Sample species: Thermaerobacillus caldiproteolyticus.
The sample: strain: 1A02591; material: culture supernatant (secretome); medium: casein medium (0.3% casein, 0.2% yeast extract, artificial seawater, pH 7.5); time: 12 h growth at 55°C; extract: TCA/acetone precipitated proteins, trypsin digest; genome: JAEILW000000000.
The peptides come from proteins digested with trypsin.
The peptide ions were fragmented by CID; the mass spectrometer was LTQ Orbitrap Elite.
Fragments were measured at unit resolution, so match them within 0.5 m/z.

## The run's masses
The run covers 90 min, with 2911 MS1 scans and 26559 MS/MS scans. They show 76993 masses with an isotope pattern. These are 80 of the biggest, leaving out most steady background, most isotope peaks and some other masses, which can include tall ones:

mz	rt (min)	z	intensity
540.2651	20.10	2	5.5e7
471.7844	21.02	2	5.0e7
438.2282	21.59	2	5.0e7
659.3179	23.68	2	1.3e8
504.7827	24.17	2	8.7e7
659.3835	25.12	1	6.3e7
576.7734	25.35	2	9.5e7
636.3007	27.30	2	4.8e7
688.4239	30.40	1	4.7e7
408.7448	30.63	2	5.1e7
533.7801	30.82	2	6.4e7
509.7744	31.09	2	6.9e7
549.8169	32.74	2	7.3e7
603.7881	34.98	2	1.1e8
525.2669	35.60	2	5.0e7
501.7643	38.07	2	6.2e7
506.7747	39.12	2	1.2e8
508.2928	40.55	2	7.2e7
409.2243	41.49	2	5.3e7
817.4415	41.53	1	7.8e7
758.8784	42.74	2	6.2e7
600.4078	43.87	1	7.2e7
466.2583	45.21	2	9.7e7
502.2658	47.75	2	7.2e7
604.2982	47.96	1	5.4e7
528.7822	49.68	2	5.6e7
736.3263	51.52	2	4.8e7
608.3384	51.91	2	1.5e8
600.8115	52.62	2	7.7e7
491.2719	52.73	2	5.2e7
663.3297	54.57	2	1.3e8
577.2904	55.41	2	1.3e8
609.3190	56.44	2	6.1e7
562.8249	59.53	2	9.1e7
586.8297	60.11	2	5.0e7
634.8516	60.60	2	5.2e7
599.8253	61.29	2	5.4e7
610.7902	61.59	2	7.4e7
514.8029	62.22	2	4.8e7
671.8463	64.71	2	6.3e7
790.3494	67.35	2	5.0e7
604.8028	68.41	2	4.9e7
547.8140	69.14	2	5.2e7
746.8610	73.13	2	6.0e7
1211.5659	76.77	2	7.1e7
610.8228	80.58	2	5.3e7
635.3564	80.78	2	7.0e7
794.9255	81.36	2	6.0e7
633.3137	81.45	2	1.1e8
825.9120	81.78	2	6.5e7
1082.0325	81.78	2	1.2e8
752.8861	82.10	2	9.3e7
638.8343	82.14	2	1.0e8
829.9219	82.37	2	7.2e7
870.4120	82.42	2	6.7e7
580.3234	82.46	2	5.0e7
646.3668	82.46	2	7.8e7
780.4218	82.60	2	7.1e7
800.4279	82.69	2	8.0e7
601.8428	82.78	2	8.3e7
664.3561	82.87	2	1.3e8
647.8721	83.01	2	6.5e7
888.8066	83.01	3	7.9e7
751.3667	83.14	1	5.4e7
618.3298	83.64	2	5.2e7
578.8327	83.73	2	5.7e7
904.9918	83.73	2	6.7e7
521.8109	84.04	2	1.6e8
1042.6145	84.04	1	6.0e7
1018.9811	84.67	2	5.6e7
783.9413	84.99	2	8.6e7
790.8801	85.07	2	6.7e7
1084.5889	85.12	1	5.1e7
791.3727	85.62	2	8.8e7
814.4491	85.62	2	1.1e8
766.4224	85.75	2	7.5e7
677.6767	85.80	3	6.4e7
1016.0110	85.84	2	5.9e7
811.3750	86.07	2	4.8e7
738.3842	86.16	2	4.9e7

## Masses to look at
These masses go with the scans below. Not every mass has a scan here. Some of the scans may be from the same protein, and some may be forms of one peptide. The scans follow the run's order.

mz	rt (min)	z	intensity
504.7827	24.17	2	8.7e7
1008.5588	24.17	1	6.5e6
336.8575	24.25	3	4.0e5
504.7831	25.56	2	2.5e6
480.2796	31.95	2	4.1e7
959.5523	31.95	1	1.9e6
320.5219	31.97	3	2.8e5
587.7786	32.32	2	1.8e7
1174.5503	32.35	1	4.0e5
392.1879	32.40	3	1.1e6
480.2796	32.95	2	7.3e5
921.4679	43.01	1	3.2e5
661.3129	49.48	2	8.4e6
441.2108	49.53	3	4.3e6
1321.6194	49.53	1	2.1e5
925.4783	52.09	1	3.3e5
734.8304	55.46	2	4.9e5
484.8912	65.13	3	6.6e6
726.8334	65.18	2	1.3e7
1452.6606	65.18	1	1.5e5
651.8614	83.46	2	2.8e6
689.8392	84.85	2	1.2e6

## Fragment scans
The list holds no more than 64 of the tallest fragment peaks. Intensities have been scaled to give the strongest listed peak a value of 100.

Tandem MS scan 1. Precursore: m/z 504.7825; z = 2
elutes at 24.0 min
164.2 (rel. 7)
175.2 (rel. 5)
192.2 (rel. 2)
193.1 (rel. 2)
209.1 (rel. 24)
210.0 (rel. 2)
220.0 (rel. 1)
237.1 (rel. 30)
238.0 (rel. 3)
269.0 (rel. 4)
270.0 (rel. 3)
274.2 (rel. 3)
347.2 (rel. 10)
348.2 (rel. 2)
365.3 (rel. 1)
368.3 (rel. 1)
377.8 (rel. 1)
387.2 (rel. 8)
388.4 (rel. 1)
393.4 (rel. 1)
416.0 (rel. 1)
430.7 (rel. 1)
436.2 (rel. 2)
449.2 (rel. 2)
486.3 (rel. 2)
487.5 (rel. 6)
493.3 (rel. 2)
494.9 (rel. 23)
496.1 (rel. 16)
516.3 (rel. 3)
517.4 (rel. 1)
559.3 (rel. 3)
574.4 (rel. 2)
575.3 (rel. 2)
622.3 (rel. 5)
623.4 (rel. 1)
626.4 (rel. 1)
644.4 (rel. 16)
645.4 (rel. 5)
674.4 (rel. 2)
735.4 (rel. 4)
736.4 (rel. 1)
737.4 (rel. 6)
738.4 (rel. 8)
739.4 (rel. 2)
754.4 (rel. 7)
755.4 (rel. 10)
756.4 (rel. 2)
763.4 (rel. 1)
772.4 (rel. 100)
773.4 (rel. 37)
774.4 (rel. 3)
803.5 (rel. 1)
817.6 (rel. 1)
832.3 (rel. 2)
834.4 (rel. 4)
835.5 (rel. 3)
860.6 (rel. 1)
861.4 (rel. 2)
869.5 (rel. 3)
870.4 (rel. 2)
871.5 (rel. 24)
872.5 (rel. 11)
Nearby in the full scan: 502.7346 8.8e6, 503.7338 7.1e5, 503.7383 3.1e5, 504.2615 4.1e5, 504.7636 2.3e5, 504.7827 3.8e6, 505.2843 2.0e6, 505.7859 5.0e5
Best match: HVQQELVR (confidence 0.99)
Source protein: Peroxiredoxin (HNR31_002113, A0A7V9Z7E9, Thermaerobacillus caldiproteolyticus)
Explained peaks: 175.2 y1, 209.1 a2, 237.1 b2, 274.2 y2, 347.2 b3-18, 387.2 y3, 493.3 b4, 516.3 y4, 622.3 b5, 623.4 b5 13C, 644.4 y5, 645.4 y5 13C, 735.4 b6, 736.4 b6 13C, 754.4 y6-18, 755.4 y6-17, 756.4 y6-17 13C, 772.4 y6, 773.4 y6 13C, 834.4 b7, 835.5 b7 13C, 871.5 y7, 872.5 y7 13C

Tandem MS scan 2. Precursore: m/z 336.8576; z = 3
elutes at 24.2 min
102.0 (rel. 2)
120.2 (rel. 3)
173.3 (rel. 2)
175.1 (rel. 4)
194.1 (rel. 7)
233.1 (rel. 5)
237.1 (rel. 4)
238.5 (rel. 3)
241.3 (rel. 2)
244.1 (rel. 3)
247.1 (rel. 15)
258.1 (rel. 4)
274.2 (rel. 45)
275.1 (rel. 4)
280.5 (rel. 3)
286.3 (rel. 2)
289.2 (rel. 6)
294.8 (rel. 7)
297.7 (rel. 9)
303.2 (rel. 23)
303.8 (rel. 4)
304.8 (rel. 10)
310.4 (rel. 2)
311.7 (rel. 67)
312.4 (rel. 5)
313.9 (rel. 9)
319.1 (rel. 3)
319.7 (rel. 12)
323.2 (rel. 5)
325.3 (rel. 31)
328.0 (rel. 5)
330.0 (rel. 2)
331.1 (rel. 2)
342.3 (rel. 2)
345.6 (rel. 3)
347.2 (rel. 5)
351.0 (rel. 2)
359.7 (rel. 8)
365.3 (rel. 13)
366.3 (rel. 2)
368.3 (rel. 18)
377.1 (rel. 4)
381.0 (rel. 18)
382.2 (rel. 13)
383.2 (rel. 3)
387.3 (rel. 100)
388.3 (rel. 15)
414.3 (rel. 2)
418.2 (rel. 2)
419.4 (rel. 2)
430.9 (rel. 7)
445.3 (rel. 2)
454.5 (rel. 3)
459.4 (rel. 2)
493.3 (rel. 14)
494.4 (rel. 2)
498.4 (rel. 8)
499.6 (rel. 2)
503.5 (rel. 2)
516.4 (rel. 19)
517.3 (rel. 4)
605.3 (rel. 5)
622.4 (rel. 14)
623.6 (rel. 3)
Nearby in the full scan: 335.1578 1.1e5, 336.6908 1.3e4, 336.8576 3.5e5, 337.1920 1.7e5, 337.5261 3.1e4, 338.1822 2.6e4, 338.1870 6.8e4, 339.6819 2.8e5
The same neutral mass as scan 1, at another charge and at about the same time. Shared peaks include that scan's b2, b4, b5, y1, y2, y3 and y4.
Best match: HVQQELVR (confidence 0.99)
Source protein: Peroxiredoxin (HNR31_002113, A0A7V9Z7E9, Thermaerobacillus caldiproteolyticus)
Explained peaks: 175.1 y1, 237.1 b2, 247.1 b4^2, 274.2 y2, 311.7 b5^2, 313.9 y5-18^2, 347.2 b3-18, 365.3 b3, 366.3 b3 13C, 368.3 b6^2, 387.3 y3, 388.3 y3 13C, 493.3 b4, 494.4 b4 13C, 516.4 y4, 517.3 y4 13C, 622.4 b5, 623.6 b5 13C

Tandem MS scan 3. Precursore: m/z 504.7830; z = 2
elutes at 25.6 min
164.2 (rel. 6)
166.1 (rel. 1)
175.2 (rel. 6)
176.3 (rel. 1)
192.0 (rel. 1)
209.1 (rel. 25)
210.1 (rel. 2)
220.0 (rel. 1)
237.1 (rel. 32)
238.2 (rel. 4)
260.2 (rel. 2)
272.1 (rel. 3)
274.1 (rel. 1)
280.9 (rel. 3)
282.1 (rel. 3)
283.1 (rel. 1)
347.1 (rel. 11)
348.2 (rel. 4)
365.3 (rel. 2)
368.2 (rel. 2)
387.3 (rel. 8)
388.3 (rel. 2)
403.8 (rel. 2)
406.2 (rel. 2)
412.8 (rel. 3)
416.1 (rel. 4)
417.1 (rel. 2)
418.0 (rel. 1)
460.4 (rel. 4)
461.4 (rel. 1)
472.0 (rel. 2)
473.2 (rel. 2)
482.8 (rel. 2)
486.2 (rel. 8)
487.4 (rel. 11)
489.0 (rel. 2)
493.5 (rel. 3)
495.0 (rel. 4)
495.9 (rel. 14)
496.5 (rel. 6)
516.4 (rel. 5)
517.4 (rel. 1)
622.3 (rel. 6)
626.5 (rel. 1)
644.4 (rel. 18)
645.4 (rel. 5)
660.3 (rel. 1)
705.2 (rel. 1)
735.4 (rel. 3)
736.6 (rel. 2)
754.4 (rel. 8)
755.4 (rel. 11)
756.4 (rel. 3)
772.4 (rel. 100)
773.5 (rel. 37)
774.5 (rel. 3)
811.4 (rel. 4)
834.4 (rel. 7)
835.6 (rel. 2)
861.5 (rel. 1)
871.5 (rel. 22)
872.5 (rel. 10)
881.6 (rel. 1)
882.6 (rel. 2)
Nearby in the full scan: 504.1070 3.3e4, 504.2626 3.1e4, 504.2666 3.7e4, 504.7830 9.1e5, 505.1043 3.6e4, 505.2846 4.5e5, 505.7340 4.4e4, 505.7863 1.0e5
Same neutral mass as scan 2, at another charge. Recurring here: that scan's b2, b5, y1, y3 and y4.
Best match: HVQQELVR (confidence 0.99)
Source protein: Peroxiredoxin (HNR31_002113, A0A7V9Z7E9, Thermaerobacillus caldiproteolyticus)
Explained peaks: 175.2 y1, 209.1 a2, 237.1 b2, 347.1 b3-18, 387.3 y3, 388.3 y3 13C, 495.9 parent-18^2, 516.4 y4, 517.4 y4 13C, 622.3 b5, 644.4 y5, 645.4 y5 13C, 735.4 b6, 754.4 y6-18, 755.4 y6-17, 756.4 y6-17 13C, 772.4 y6, 773.5 y6 13C, 834.4 b7, 835.6 b7 13C, 871.5 y7, 872.5 y7 13C

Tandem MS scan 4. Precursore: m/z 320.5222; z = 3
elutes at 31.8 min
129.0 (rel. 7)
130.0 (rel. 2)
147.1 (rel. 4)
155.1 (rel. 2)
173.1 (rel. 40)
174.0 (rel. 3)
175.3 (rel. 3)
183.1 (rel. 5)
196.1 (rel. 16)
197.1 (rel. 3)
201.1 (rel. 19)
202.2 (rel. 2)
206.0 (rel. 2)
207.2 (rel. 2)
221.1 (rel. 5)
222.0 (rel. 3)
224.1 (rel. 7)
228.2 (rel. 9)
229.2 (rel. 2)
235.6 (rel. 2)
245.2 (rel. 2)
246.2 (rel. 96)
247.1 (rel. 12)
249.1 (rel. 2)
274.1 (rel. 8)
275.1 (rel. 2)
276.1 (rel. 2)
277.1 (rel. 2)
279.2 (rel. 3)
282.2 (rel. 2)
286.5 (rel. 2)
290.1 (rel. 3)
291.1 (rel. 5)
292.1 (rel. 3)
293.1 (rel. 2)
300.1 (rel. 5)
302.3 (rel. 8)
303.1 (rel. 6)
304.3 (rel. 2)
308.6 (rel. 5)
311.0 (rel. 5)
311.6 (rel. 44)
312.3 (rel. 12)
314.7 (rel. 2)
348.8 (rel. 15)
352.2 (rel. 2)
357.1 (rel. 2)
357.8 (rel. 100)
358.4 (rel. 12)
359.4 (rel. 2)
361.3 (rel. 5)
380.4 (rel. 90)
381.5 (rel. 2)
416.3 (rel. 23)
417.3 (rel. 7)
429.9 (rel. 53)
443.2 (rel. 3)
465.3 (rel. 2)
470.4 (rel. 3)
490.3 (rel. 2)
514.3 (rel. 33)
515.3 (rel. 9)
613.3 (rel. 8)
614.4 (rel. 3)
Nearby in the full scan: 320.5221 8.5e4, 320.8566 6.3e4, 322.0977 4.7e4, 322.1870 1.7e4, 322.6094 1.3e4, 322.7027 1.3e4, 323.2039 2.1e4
Best match: TVRLEDVK (confidence 0.99)
Source protein: Peroxiredoxin (HNR31_002113, A0A7V9Z7E9, Thermaerobacillus caldiproteolyticus)
Explained peaks: 147.1 y1, 173.1 a2, 183.1 b2-18, 201.1 b2, 228.2 y2-18, 246.2 y2, 302.3 y5^2, 348.8 b6-18^2, 357.8 b6^2, 361.3 y3, 380.4 y6^2, 429.9 y7^2, 470.4 b4

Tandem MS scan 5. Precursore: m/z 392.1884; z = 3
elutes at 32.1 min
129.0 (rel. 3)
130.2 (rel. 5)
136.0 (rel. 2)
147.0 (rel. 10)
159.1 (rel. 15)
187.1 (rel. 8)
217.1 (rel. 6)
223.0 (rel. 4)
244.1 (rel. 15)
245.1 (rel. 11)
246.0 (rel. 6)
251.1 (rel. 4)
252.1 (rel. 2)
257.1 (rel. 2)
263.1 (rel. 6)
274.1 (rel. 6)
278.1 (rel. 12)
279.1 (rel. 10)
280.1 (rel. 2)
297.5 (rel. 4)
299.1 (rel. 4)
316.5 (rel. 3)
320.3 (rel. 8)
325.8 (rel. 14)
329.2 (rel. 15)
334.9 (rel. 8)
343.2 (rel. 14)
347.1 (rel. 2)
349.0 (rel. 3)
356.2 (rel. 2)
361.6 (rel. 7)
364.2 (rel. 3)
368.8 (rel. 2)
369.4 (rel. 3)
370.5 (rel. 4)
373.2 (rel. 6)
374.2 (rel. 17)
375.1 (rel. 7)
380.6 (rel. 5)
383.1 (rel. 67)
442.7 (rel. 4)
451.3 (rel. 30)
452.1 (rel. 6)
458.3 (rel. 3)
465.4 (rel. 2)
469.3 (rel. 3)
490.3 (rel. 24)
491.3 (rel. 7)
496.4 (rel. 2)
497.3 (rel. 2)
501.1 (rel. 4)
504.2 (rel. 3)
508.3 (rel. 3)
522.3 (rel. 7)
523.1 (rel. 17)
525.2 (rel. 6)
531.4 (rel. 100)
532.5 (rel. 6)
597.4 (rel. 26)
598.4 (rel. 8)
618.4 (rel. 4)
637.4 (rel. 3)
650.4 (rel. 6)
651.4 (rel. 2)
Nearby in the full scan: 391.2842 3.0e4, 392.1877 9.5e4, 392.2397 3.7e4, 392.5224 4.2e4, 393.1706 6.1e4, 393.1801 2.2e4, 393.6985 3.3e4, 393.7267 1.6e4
Best match: IC[Carbamidomethyl]NHC[Carbamidomethyl]PFVK (confidence 0.99)
Source protein: Peroxiredoxin (HNR31_002113, A0A7V9Z7E9, Thermaerobacillus caldiproteolyticus)
Explained peaks: 147.0 y1, 274.1 b2, 325.8 y5^2, 343.2 b5^2, 383.1 b6-18^2 or b6-17^2, 451.3 y7^2, 490.3 y4, 491.3 y4 13C, 525.2 b4, 531.4 y8^2, 650.4 y5, 651.4 y5 13C

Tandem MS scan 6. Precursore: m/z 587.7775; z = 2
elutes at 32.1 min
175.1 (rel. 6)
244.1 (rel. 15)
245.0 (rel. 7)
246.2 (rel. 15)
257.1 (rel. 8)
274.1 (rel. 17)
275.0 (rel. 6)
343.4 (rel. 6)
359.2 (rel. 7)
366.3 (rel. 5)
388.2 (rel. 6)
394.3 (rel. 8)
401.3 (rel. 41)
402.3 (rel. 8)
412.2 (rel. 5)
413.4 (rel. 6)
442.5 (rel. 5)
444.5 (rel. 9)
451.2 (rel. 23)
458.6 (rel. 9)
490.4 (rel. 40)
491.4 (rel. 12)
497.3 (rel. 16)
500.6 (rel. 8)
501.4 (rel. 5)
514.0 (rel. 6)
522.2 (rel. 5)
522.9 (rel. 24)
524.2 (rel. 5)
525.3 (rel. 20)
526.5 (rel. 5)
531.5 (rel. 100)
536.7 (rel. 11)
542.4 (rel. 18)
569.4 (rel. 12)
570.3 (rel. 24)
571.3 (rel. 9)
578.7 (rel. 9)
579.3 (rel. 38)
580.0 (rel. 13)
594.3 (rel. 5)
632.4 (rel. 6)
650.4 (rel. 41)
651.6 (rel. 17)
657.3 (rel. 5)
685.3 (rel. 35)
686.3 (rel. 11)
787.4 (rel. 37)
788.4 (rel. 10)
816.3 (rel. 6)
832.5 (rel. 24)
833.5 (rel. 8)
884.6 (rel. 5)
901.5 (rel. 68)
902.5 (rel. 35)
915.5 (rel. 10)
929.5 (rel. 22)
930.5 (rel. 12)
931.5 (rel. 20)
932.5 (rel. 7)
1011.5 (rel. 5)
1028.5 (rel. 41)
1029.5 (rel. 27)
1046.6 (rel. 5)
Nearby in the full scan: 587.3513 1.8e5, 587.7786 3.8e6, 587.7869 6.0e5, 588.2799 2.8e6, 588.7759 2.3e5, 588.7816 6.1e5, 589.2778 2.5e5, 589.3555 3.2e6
Same neutral mass as scan 5, at another charge and at about the same time. The peaks in common include scan 5's b2, b4, y4, y5, y7^2 and y8^2.
Best match: IC[Carbamidomethyl]NHC[Carbamidomethyl]PFVK (confidence 0.99)
Source protein: Peroxiredoxin (HNR31_002113, A0A7V9Z7E9, Thermaerobacillus caldiproteolyticus)
Explained peaks: 246.2 a2 or y2, 274.1 b2, 388.2 b3, 394.3 y6^2, 451.2 y7^2, 490.4 y4, 491.4 y4 13C, 497.3 a4, 525.3 b4, 531.5 y8^2, 578.7 parent-18^2, 632.4 y5-18, 650.4 y5, 651.6 y5 13C, 657.3 a5, 685.3 b5, 686.3 b5 13C, 787.4 y6, 788.4 y6 13C, 901.5 y7, 902.5 y7 13C, 929.5 b7, 930.5 b7 13C, 1011.5 b8-17, 1028.5 b8, 1029.5 b8 13C

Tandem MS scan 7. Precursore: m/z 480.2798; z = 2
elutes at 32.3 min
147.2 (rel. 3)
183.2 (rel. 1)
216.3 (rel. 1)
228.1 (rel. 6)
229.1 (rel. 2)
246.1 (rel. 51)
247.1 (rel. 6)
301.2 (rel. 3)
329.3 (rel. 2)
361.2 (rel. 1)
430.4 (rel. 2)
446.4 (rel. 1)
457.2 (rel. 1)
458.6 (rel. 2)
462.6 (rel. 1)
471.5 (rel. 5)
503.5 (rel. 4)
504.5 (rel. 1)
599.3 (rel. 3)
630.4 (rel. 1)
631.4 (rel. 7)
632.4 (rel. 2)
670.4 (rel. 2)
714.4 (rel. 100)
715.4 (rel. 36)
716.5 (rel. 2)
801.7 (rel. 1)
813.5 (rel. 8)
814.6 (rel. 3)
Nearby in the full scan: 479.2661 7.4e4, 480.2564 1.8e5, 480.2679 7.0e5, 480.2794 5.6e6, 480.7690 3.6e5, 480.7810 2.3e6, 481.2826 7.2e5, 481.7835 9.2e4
The same neutral mass as scan 4, in a different charge state and at about the same time. The peaks in common include scan 4's y1, y2 and y3.
Best match: TVRLEDVK (confidence 0.90)
Source protein: Peroxiredoxin (HNR31_002113, A0A7V9Z7E9, Thermaerobacillus caldiproteolyticus)
Explained peaks: 147.2 y1, 183.2 b2-18, 228.1 y2-18, 246.1 y2, 329.3 a3, 361.2 y3, 471.5 parent-18^2, 599.3 b5, 714.4 b6, 715.4 b6 13C, 813.5 b7, 814.6 b7 13C

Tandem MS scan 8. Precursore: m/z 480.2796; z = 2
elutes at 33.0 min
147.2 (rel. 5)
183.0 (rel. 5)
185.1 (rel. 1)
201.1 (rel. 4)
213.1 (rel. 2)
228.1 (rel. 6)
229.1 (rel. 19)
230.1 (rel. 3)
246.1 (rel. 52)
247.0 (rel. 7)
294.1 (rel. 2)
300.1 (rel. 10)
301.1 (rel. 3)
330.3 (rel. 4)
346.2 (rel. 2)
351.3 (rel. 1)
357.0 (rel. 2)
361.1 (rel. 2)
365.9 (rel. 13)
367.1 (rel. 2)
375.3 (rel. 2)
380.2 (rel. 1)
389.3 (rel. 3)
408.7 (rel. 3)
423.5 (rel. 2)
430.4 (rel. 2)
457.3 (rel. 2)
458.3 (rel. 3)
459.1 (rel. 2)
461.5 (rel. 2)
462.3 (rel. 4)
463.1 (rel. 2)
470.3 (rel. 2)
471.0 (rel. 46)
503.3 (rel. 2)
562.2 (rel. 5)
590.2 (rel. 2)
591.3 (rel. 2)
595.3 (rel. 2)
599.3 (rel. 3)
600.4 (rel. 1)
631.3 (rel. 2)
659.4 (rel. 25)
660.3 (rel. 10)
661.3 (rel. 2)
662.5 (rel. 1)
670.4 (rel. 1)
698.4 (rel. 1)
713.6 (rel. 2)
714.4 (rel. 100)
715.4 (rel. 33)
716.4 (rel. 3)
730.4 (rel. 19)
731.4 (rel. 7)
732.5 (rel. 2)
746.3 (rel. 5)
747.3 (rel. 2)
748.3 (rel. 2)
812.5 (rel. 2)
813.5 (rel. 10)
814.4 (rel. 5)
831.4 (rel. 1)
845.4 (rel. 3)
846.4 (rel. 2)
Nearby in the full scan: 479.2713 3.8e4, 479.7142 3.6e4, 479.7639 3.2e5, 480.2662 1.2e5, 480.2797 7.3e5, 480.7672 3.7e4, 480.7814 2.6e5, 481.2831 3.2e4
Same neutral mass as scan 4, in a different charge state. The peaks in common include scan 4's b2, y1 and y2.
Best match: TVRLEDVK (confidence 0.95)
Source protein: Peroxiredoxin (HNR31_002113, A0A7V9Z7E9, Thermaerobacillus caldiproteolyticus)
Explained peaks: 147.2 y1, 183.0 b2-18, 201.1 b2, 228.1 y2-18, 229.1 y2-17, 246.1 y2, 300.1 b5^2, 471.0 parent-18^2, 599.3 b5, 600.4 b5 13C, 714.4 b6, 715.4 b6 13C, 813.5 b7, 814.4 b7 13C

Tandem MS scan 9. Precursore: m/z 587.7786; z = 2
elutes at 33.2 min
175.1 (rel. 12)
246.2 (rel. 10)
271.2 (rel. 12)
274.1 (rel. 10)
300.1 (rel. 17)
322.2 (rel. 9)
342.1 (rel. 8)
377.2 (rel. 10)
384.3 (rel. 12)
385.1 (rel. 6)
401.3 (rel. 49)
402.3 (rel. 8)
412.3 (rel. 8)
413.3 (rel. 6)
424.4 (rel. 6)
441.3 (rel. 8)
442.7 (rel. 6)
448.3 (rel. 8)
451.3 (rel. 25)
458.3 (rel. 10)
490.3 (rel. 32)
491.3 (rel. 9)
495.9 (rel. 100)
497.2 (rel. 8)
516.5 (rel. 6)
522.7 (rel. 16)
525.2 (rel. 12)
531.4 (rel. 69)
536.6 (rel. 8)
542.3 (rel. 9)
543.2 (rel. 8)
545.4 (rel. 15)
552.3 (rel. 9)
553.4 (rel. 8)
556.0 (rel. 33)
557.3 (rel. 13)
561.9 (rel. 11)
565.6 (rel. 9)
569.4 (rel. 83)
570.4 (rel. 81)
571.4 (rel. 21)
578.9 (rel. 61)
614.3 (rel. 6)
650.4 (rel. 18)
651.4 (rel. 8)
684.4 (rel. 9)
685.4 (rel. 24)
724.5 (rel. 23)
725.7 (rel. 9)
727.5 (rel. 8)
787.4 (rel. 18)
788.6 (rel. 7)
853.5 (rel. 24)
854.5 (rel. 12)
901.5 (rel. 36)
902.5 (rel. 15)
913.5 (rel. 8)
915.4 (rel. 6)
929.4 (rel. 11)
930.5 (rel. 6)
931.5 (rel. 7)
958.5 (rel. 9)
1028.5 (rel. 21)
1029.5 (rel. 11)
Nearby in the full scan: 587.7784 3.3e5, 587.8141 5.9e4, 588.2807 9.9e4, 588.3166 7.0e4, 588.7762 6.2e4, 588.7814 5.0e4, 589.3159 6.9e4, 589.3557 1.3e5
The same neutral mass as scan 5, at another charge. Recurring here: that scan's b2, b4, y4, y5, y7^2 and y8^2.
Best match: IC[Carbamidomethyl]NHC[Carbamidomethyl]PFVK (confidence 0.99)
Source protein: Peroxiredoxin (HNR31_002113, A0A7V9Z7E9, Thermaerobacillus caldiproteolyticus)
Explained peaks: 246.2 y2 or a2, 274.1 b2, 451.3 y7^2, 490.3 y4, 491.3 y4 13C, 525.2 b4, 531.4 y8^2, 578.9 parent-18^2, 650.4 y5, 651.4 y5 13C, 685.4 b5, 787.4 y6, 901.5 y7, 902.5 y7 13C, 929.4 b7, 930.5 b7 13C, 1028.5 b8, 1029.5 b8 13C

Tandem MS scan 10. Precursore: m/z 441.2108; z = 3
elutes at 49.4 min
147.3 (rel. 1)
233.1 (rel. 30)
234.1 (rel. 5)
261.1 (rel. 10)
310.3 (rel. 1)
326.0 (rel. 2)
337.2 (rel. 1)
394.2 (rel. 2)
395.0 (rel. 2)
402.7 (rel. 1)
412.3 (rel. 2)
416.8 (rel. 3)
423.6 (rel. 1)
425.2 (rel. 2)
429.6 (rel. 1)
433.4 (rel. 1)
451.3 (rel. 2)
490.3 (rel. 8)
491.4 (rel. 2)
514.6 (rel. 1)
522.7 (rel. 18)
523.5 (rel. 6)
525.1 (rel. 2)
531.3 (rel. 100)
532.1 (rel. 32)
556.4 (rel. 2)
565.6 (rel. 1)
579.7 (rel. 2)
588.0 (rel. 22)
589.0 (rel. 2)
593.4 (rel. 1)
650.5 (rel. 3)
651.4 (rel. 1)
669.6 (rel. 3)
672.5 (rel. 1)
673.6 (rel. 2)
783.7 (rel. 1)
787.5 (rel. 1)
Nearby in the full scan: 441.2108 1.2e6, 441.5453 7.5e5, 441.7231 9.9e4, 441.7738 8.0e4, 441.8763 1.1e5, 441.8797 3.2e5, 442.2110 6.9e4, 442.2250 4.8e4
Against scan 5, the neutral mass is about 147.07 Da heavier. Recurring here: that scan's y4, y5, y7^2 and y8^2. Moved by the same mass, divided by the ion's charge: scan 5's b5^2 to 416.8 (b6^2 here).
Best match: FIC[Carbamidomethyl]NHC[Carbamidomethyl]PFVK (confidence 0.99)
Source protein: Peroxiredoxin (HNR31_002113, A0A7V9Z7E9, Thermaerobacillus caldiproteolyticus)
Explained peaks: 233.1 a2, 261.1 b2, 394.2 y6^2, 416.8 b6^2, 451.3 y7^2, 490.3 y4, 491.4 y4 13C, 531.3 y8^2, 588.0 y9^2, 650.5 y5, 651.4 y5 13C

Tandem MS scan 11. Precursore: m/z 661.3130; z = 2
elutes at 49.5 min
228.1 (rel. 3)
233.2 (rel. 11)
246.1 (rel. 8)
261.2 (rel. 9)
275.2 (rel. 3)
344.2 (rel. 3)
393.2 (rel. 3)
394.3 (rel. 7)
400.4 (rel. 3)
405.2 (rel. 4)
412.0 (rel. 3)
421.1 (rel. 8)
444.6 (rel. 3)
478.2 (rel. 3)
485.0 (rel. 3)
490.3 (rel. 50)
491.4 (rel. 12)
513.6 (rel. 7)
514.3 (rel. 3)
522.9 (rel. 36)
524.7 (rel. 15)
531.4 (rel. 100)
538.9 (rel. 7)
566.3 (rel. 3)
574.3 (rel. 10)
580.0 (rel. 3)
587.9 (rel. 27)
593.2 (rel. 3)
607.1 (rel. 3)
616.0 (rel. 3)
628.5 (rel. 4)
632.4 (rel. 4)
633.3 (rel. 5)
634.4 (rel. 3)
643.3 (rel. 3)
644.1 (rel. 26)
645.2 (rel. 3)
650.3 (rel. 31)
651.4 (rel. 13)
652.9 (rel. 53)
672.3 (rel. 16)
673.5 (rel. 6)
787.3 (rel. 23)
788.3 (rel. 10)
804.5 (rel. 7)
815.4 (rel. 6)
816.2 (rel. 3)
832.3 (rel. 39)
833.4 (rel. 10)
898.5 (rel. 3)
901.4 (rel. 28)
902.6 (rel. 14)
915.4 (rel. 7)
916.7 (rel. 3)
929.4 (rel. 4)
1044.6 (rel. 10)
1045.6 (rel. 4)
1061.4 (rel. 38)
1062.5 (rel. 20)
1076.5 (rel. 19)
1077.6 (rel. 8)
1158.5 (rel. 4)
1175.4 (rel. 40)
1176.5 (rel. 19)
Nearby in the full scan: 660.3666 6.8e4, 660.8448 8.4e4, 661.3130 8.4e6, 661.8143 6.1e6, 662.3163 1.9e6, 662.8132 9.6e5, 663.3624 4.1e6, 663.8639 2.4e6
Same neutral mass as scan 10, in a different charge state and at about the same time. Shared peaks include scan 10's b2, y4, y5, y6^2, y8^2 and y9^2.
Best match: FIC[Carbamidomethyl]NHC[Carbamidomethyl]PFVK (confidence 0.99)
Source protein: Peroxiredoxin (HNR31_002113, A0A7V9Z7E9, Thermaerobacillus caldiproteolyticus)
Explained peaks: 228.1 y2-18, 233.2 a2, 246.1 y2, 261.2 b2, 394.3 y6^2, 421.1 b3, 490.3 y4, 491.4 y4 13C, 531.4 y8^2, 587.9 y9^2, 633.3 y5-17, 634.4 y5-17 13C, 650.3 y5, 651.4 y5 13C, 672.3 b5, 787.3 y6, 788.3 y6 13C, 832.3 b6, 833.4 b6 13C, 901.4 y7, 902.6 y7 13C, 929.4 b7, 1061.4 y8, 1062.5 y8 13C, 1076.5 b8, 1077.6 b8 13C, 1158.5 b9-17, 1175.4 b9, 1176.5 b9 13C

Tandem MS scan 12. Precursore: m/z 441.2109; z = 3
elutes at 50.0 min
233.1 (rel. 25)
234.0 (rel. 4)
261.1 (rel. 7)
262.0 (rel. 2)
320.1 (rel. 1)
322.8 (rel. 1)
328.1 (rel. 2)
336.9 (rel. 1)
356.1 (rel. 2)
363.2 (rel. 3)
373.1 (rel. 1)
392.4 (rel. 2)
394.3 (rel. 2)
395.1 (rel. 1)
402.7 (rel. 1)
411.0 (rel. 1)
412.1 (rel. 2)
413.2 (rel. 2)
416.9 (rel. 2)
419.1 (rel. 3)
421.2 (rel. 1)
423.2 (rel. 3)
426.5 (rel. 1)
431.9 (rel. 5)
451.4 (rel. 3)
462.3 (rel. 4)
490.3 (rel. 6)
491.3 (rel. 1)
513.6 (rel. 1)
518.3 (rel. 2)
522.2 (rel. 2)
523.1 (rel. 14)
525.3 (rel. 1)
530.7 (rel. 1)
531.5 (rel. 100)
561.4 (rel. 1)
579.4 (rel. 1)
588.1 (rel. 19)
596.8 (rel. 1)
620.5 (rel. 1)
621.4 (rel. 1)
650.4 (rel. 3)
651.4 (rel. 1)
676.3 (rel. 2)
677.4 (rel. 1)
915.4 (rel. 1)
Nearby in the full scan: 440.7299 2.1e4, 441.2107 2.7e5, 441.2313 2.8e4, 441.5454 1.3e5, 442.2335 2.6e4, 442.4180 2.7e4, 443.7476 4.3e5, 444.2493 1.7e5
The same precursor as scan 10. Shared peaks include that scan's b2, b6^2, y4, y5, y6^2, y7^2 and y8^2.
Best match: FIC[Carbamidomethyl]NHC[Carbamidomethyl]PFVK (confidence 0.99)
Source protein: Peroxiredoxin (HNR31_002113, A0A7V9Z7E9, Thermaerobacillus caldiproteolyticus)
Explained peaks: 233.1 a2, 261.1 b2, 394.3 y6^2, 416.9 b6^2, 451.4 y7^2, 490.3 y4, 491.3 y4 13C, 518.3 b4-17, 523.1 y8-17^2, 531.5 y8^2, 588.1 y9^2 or b9^2, 650.4 y5, 651.4 y5 13C

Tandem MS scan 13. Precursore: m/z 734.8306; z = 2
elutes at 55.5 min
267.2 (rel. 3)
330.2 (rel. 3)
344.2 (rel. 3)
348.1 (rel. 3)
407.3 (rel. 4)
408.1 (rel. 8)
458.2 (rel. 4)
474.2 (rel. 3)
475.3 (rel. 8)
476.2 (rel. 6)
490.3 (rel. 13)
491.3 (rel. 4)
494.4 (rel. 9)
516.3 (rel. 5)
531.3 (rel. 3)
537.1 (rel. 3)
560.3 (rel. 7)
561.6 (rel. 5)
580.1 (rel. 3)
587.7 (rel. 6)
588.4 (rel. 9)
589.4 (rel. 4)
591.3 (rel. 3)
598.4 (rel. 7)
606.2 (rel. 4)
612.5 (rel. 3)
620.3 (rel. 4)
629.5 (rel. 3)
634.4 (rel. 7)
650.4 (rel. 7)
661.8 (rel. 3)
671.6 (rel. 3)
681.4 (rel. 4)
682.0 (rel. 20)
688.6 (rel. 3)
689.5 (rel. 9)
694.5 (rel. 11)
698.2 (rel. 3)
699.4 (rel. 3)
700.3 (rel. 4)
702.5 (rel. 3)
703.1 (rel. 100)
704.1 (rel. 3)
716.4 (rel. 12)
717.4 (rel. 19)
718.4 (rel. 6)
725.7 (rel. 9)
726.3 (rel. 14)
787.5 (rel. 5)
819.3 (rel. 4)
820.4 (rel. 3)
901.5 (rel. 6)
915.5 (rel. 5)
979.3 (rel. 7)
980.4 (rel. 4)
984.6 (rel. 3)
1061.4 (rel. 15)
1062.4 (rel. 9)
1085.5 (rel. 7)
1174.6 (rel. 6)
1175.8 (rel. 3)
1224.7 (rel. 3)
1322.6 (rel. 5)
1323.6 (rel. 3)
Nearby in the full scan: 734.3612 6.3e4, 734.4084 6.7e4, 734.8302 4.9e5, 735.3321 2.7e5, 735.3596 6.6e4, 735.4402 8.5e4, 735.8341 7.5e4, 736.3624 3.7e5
Against scan 11, this peptide measures about 147.04 Da heavier. Recurring here: that scan's y4, y5, y6, y7, y8 and y8^2. Moved by the same mass: that scan's b2 to 408.1 (b3 here), b5 to 819.3 (b6 here), b6 to 979.3 (b7 here), b9 to 1322.6 (b10 here).
Best match: M[Oxidation]FIC[Carbamidomethyl]NHC[Carbamidomethyl]PFVK (confidence 0.99)
Source protein: Peroxiredoxin (HNR31_002113, A0A7V9Z7E9, Thermaerobacillus caldiproteolyticus)
Explained peaks: 267.2 a2, 408.1 b3, 490.3 y4, 491.3 y4 13C, 531.3 y8^2, 650.4 y5, 682.0 b5, 725.7 parent-18^2, 787.5 y6, 819.3 b6, 820.4 b6 13C, 901.5 y7, 979.3 b7, 980.4 b7 13C, 1061.4 y8, 1062.4 y8 13C, 1174.6 y9, 1322.6 b10, 1323.6 b10 13C

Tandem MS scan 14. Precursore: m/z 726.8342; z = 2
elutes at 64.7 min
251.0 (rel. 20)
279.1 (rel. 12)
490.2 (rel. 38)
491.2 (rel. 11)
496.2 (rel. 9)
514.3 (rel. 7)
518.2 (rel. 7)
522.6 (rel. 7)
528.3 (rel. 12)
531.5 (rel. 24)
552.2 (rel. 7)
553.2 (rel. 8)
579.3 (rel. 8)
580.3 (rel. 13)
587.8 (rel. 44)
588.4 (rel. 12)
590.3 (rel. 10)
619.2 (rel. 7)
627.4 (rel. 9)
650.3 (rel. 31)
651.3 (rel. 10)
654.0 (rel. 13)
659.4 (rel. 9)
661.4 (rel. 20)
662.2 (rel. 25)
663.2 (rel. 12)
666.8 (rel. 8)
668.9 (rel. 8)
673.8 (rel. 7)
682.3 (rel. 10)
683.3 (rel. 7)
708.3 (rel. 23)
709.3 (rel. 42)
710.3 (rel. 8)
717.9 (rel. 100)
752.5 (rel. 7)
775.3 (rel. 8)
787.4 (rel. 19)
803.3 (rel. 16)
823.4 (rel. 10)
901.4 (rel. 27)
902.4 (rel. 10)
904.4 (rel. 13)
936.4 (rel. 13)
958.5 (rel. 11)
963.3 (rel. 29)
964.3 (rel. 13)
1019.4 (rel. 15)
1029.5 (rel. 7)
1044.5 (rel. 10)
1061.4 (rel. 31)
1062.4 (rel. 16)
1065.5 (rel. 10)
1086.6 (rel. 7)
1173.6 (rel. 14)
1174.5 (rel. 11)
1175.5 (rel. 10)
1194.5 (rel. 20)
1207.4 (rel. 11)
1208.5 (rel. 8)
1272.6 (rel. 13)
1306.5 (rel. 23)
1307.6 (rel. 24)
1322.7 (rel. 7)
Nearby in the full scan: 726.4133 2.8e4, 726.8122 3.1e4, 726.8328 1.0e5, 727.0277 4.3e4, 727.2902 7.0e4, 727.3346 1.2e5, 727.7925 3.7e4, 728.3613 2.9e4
Relative to scan 13, the neutral mass is about 15.99 Da lighter. Shared peaks include scan 13's y4, y5, y6, y7, y8, y8^2 and y9. Moved by the same mass: scan 13's b6 to 803.3, b7 to 963.3, b10 to 1306.5.
Best match: MFIC[Carbamidomethyl]NHC[Carbamidomethyl]PFVK (confidence 0.99)
Source protein: Peroxiredoxin (HNR31_002113, A0A7V9Z7E9, Thermaerobacillus caldiproteolyticus)
Explained peaks: 251.0 a2, 279.1 b2, 490.2 y4, 491.2 y4 13C, 531.5 y8^2, 552.2 b4, 587.8 y9^2, 650.3 y5, 651.3 y5 13C, 661.4 y10^2, 717.9 parent-18^2, 775.3 a6, 787.4 y6, 803.3 b6, 901.4 y7, 902.4 y7 13C, 963.3 b7, 964.3 b7 13C, 1061.4 y8, 1062.4 y8 13C, 1174.5 y9, 1175.5 y9 13C, 1207.4 b9, 1208.5 b9 13C, 1306.5 b10

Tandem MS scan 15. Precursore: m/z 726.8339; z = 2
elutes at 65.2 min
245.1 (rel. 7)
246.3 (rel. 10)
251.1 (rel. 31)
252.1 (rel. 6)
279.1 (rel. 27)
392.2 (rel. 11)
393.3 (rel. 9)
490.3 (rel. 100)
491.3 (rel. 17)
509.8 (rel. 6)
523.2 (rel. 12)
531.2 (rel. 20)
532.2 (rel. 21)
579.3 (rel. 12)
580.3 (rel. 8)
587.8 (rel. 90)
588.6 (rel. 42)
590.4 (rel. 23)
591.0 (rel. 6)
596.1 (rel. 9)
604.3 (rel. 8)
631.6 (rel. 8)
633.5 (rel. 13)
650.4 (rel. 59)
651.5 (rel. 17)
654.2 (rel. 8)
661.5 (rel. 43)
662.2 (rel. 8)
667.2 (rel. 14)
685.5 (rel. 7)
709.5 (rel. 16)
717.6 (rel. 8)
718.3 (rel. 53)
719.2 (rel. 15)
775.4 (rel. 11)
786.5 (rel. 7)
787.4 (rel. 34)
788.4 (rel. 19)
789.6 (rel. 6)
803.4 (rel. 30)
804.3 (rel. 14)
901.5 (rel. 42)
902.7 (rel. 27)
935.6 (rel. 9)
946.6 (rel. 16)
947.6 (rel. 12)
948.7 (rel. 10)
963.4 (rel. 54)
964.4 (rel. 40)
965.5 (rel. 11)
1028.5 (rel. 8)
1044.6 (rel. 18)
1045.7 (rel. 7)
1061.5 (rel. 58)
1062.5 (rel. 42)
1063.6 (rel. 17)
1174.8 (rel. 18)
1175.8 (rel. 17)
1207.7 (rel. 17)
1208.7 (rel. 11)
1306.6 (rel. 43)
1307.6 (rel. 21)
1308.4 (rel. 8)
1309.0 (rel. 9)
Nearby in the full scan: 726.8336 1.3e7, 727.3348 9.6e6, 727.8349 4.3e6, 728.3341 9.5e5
The same precursor as scan 14 and at about the same time. Recurring here: that scan's b10, y4, y5, y6, y7, y8, y9^2 and y10^2.
Best match: MFIC[Carbamidomethyl]NHC[Carbamidomethyl]PFVK (confidence 0.99)
Source protein: Peroxiredoxin (HNR31_002113, A0A7V9Z7E9, Thermaerobacillus caldiproteolyticus)
Explained peaks: 246.3 y2, 251.1 a2, 279.1 b2, 392.2 b3, 393.3 y3, 490.3 y4, 491.3 y4 13C, 587.8 y9^2, 604.3 b9^2, 650.4 y5, 651.5 y5 13C, 661.5 y10^2, 775.4 a6, 786.5 b6-17, 787.4 y6, 788.4 y6 13C, 803.4 b6, 804.3 b6 13C, 901.5 y7, 902.7 y7 13C, 963.4 b7, 964.4 b7 13C, 1061.5 y8, 1062.5 y8 13C, 1306.6 b10, 1307.6 b10 13C

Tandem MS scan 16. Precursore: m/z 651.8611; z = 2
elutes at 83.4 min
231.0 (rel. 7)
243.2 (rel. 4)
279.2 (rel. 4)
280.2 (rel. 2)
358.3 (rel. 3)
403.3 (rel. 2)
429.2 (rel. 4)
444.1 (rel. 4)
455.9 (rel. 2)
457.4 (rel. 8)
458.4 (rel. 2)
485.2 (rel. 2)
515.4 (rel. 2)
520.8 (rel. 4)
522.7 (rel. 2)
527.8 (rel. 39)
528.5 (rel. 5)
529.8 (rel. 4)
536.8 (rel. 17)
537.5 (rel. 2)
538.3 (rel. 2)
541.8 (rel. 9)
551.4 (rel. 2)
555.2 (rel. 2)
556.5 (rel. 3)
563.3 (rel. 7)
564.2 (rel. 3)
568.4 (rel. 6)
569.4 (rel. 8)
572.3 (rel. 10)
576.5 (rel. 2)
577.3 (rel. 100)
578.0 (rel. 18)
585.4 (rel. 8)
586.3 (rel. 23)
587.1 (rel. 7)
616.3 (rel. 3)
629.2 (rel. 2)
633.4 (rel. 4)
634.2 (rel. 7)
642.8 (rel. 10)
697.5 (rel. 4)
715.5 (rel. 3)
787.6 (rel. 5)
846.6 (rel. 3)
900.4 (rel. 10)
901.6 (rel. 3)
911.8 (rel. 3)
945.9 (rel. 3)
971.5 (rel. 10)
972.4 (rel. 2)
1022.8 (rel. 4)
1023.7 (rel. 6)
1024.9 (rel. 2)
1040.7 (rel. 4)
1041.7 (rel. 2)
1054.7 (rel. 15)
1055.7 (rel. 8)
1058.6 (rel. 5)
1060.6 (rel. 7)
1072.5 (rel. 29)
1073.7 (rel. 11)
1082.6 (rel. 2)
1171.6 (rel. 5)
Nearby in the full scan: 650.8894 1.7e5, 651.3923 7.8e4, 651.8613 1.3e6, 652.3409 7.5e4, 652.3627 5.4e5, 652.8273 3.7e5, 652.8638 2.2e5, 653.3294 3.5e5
Best match: LEDVKSDIATVI (confidence 0.99)
Source protein: Peroxiredoxin (HNR31_002113, A0A7V9Z7E9, Thermaerobacillus caldiproteolyticus)
Explained peaks: 231.0 y2, 243.2 b2, 358.3 b3, 429.2 a4, 457.4 b4, 458.4 b4 13C, 527.8 b10-18^2, 536.8 b10^2, 568.4 b5-17, 577.3 b11-18^2, 585.4 b5, 586.3 b11^2 or y11-18^2, 642.8 parent-18^2, 846.6 y8, 900.4 b8, 901.6 b8 13C, 971.5 b9, 972.4 b9 13C, 1060.6 y10, 1072.5 b10, 1073.7 b10 13C

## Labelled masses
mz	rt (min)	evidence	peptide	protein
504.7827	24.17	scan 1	HVQQELVR	Peroxiredoxin (A0A7V9Z7E9)
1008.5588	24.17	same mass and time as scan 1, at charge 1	HVQQELVR	Peroxiredoxin (A0A7V9Z7E9)
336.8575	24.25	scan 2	HVQQELVR	Peroxiredoxin (A0A7V9Z7E9)
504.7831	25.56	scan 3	HVQQELVR	Peroxiredoxin (A0A7V9Z7E9)
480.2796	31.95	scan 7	TVRLEDVK	Peroxiredoxin (A0A7V9Z7E9)
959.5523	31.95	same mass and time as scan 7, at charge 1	TVRLEDVK	Peroxiredoxin (A0A7V9Z7E9)
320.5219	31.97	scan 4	TVRLEDVK	Peroxiredoxin (A0A7V9Z7E9)
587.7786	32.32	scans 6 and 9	IC[Carbamidomethyl]NHC[Carbamidomethyl]PFVK	Peroxiredoxin (A0A7V9Z7E9)
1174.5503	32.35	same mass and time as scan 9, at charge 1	IC[Carbamidomethyl]NHC[Carbamidomethyl]PFVK	Peroxiredoxin (A0A7V9Z7E9)
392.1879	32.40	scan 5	IC[Carbamidomethyl]NHC[Carbamidomethyl]PFVK	Peroxiredoxin (A0A7V9Z7E9)
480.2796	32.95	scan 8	TVRLEDVK	Peroxiredoxin (A0A7V9Z7E9)
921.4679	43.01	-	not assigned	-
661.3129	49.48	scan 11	FIC[Carbamidomethyl]NHC[Carbamidomethyl]PFVK	Peroxiredoxin (A0A7V9Z7E9)
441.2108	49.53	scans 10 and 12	FIC[Carbamidomethyl]NHC[Carbamidomethyl]PFVK	Peroxiredoxin (A0A7V9Z7E9)
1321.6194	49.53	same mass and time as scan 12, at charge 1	FIC[Carbamidomethyl]NHC[Carbamidomethyl]PFVK	Peroxiredoxin (A0A7V9Z7E9)
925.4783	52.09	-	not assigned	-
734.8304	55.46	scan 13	M[Oxidation]FIC[Carbamidomethyl]NHC[Carbamidomethyl]PFVK	Peroxiredoxin (A0A7V9Z7E9)
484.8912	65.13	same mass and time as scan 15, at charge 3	MFIC[Carbamidomethyl]NHC[Carbamidomethyl]PFVK	Peroxiredoxin (A0A7V9Z7E9)
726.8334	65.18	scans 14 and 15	MFIC[Carbamidomethyl]NHC[Carbamidomethyl]PFVK	Peroxiredoxin (A0A7V9Z7E9)
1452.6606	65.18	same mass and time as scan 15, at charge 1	MFIC[Carbamidomethyl]NHC[Carbamidomethyl]PFVK	Peroxiredoxin (A0A7V9Z7E9)
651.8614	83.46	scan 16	LEDVKSDIATVI	Peroxiredoxin (A0A7V9Z7E9)
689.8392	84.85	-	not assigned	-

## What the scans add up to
- Scans 1, 2, 3, 4, 5, 6, 7, 8, 9, 10, 11, 12, 13, 14, 15 and 16: 6 peptides of Peroxiredoxin (HNR31_002113, A0A7V9Z7E9, Thermaerobacillus caldiproteolyticus). These scans cover residues 28-61 of its 186 residues.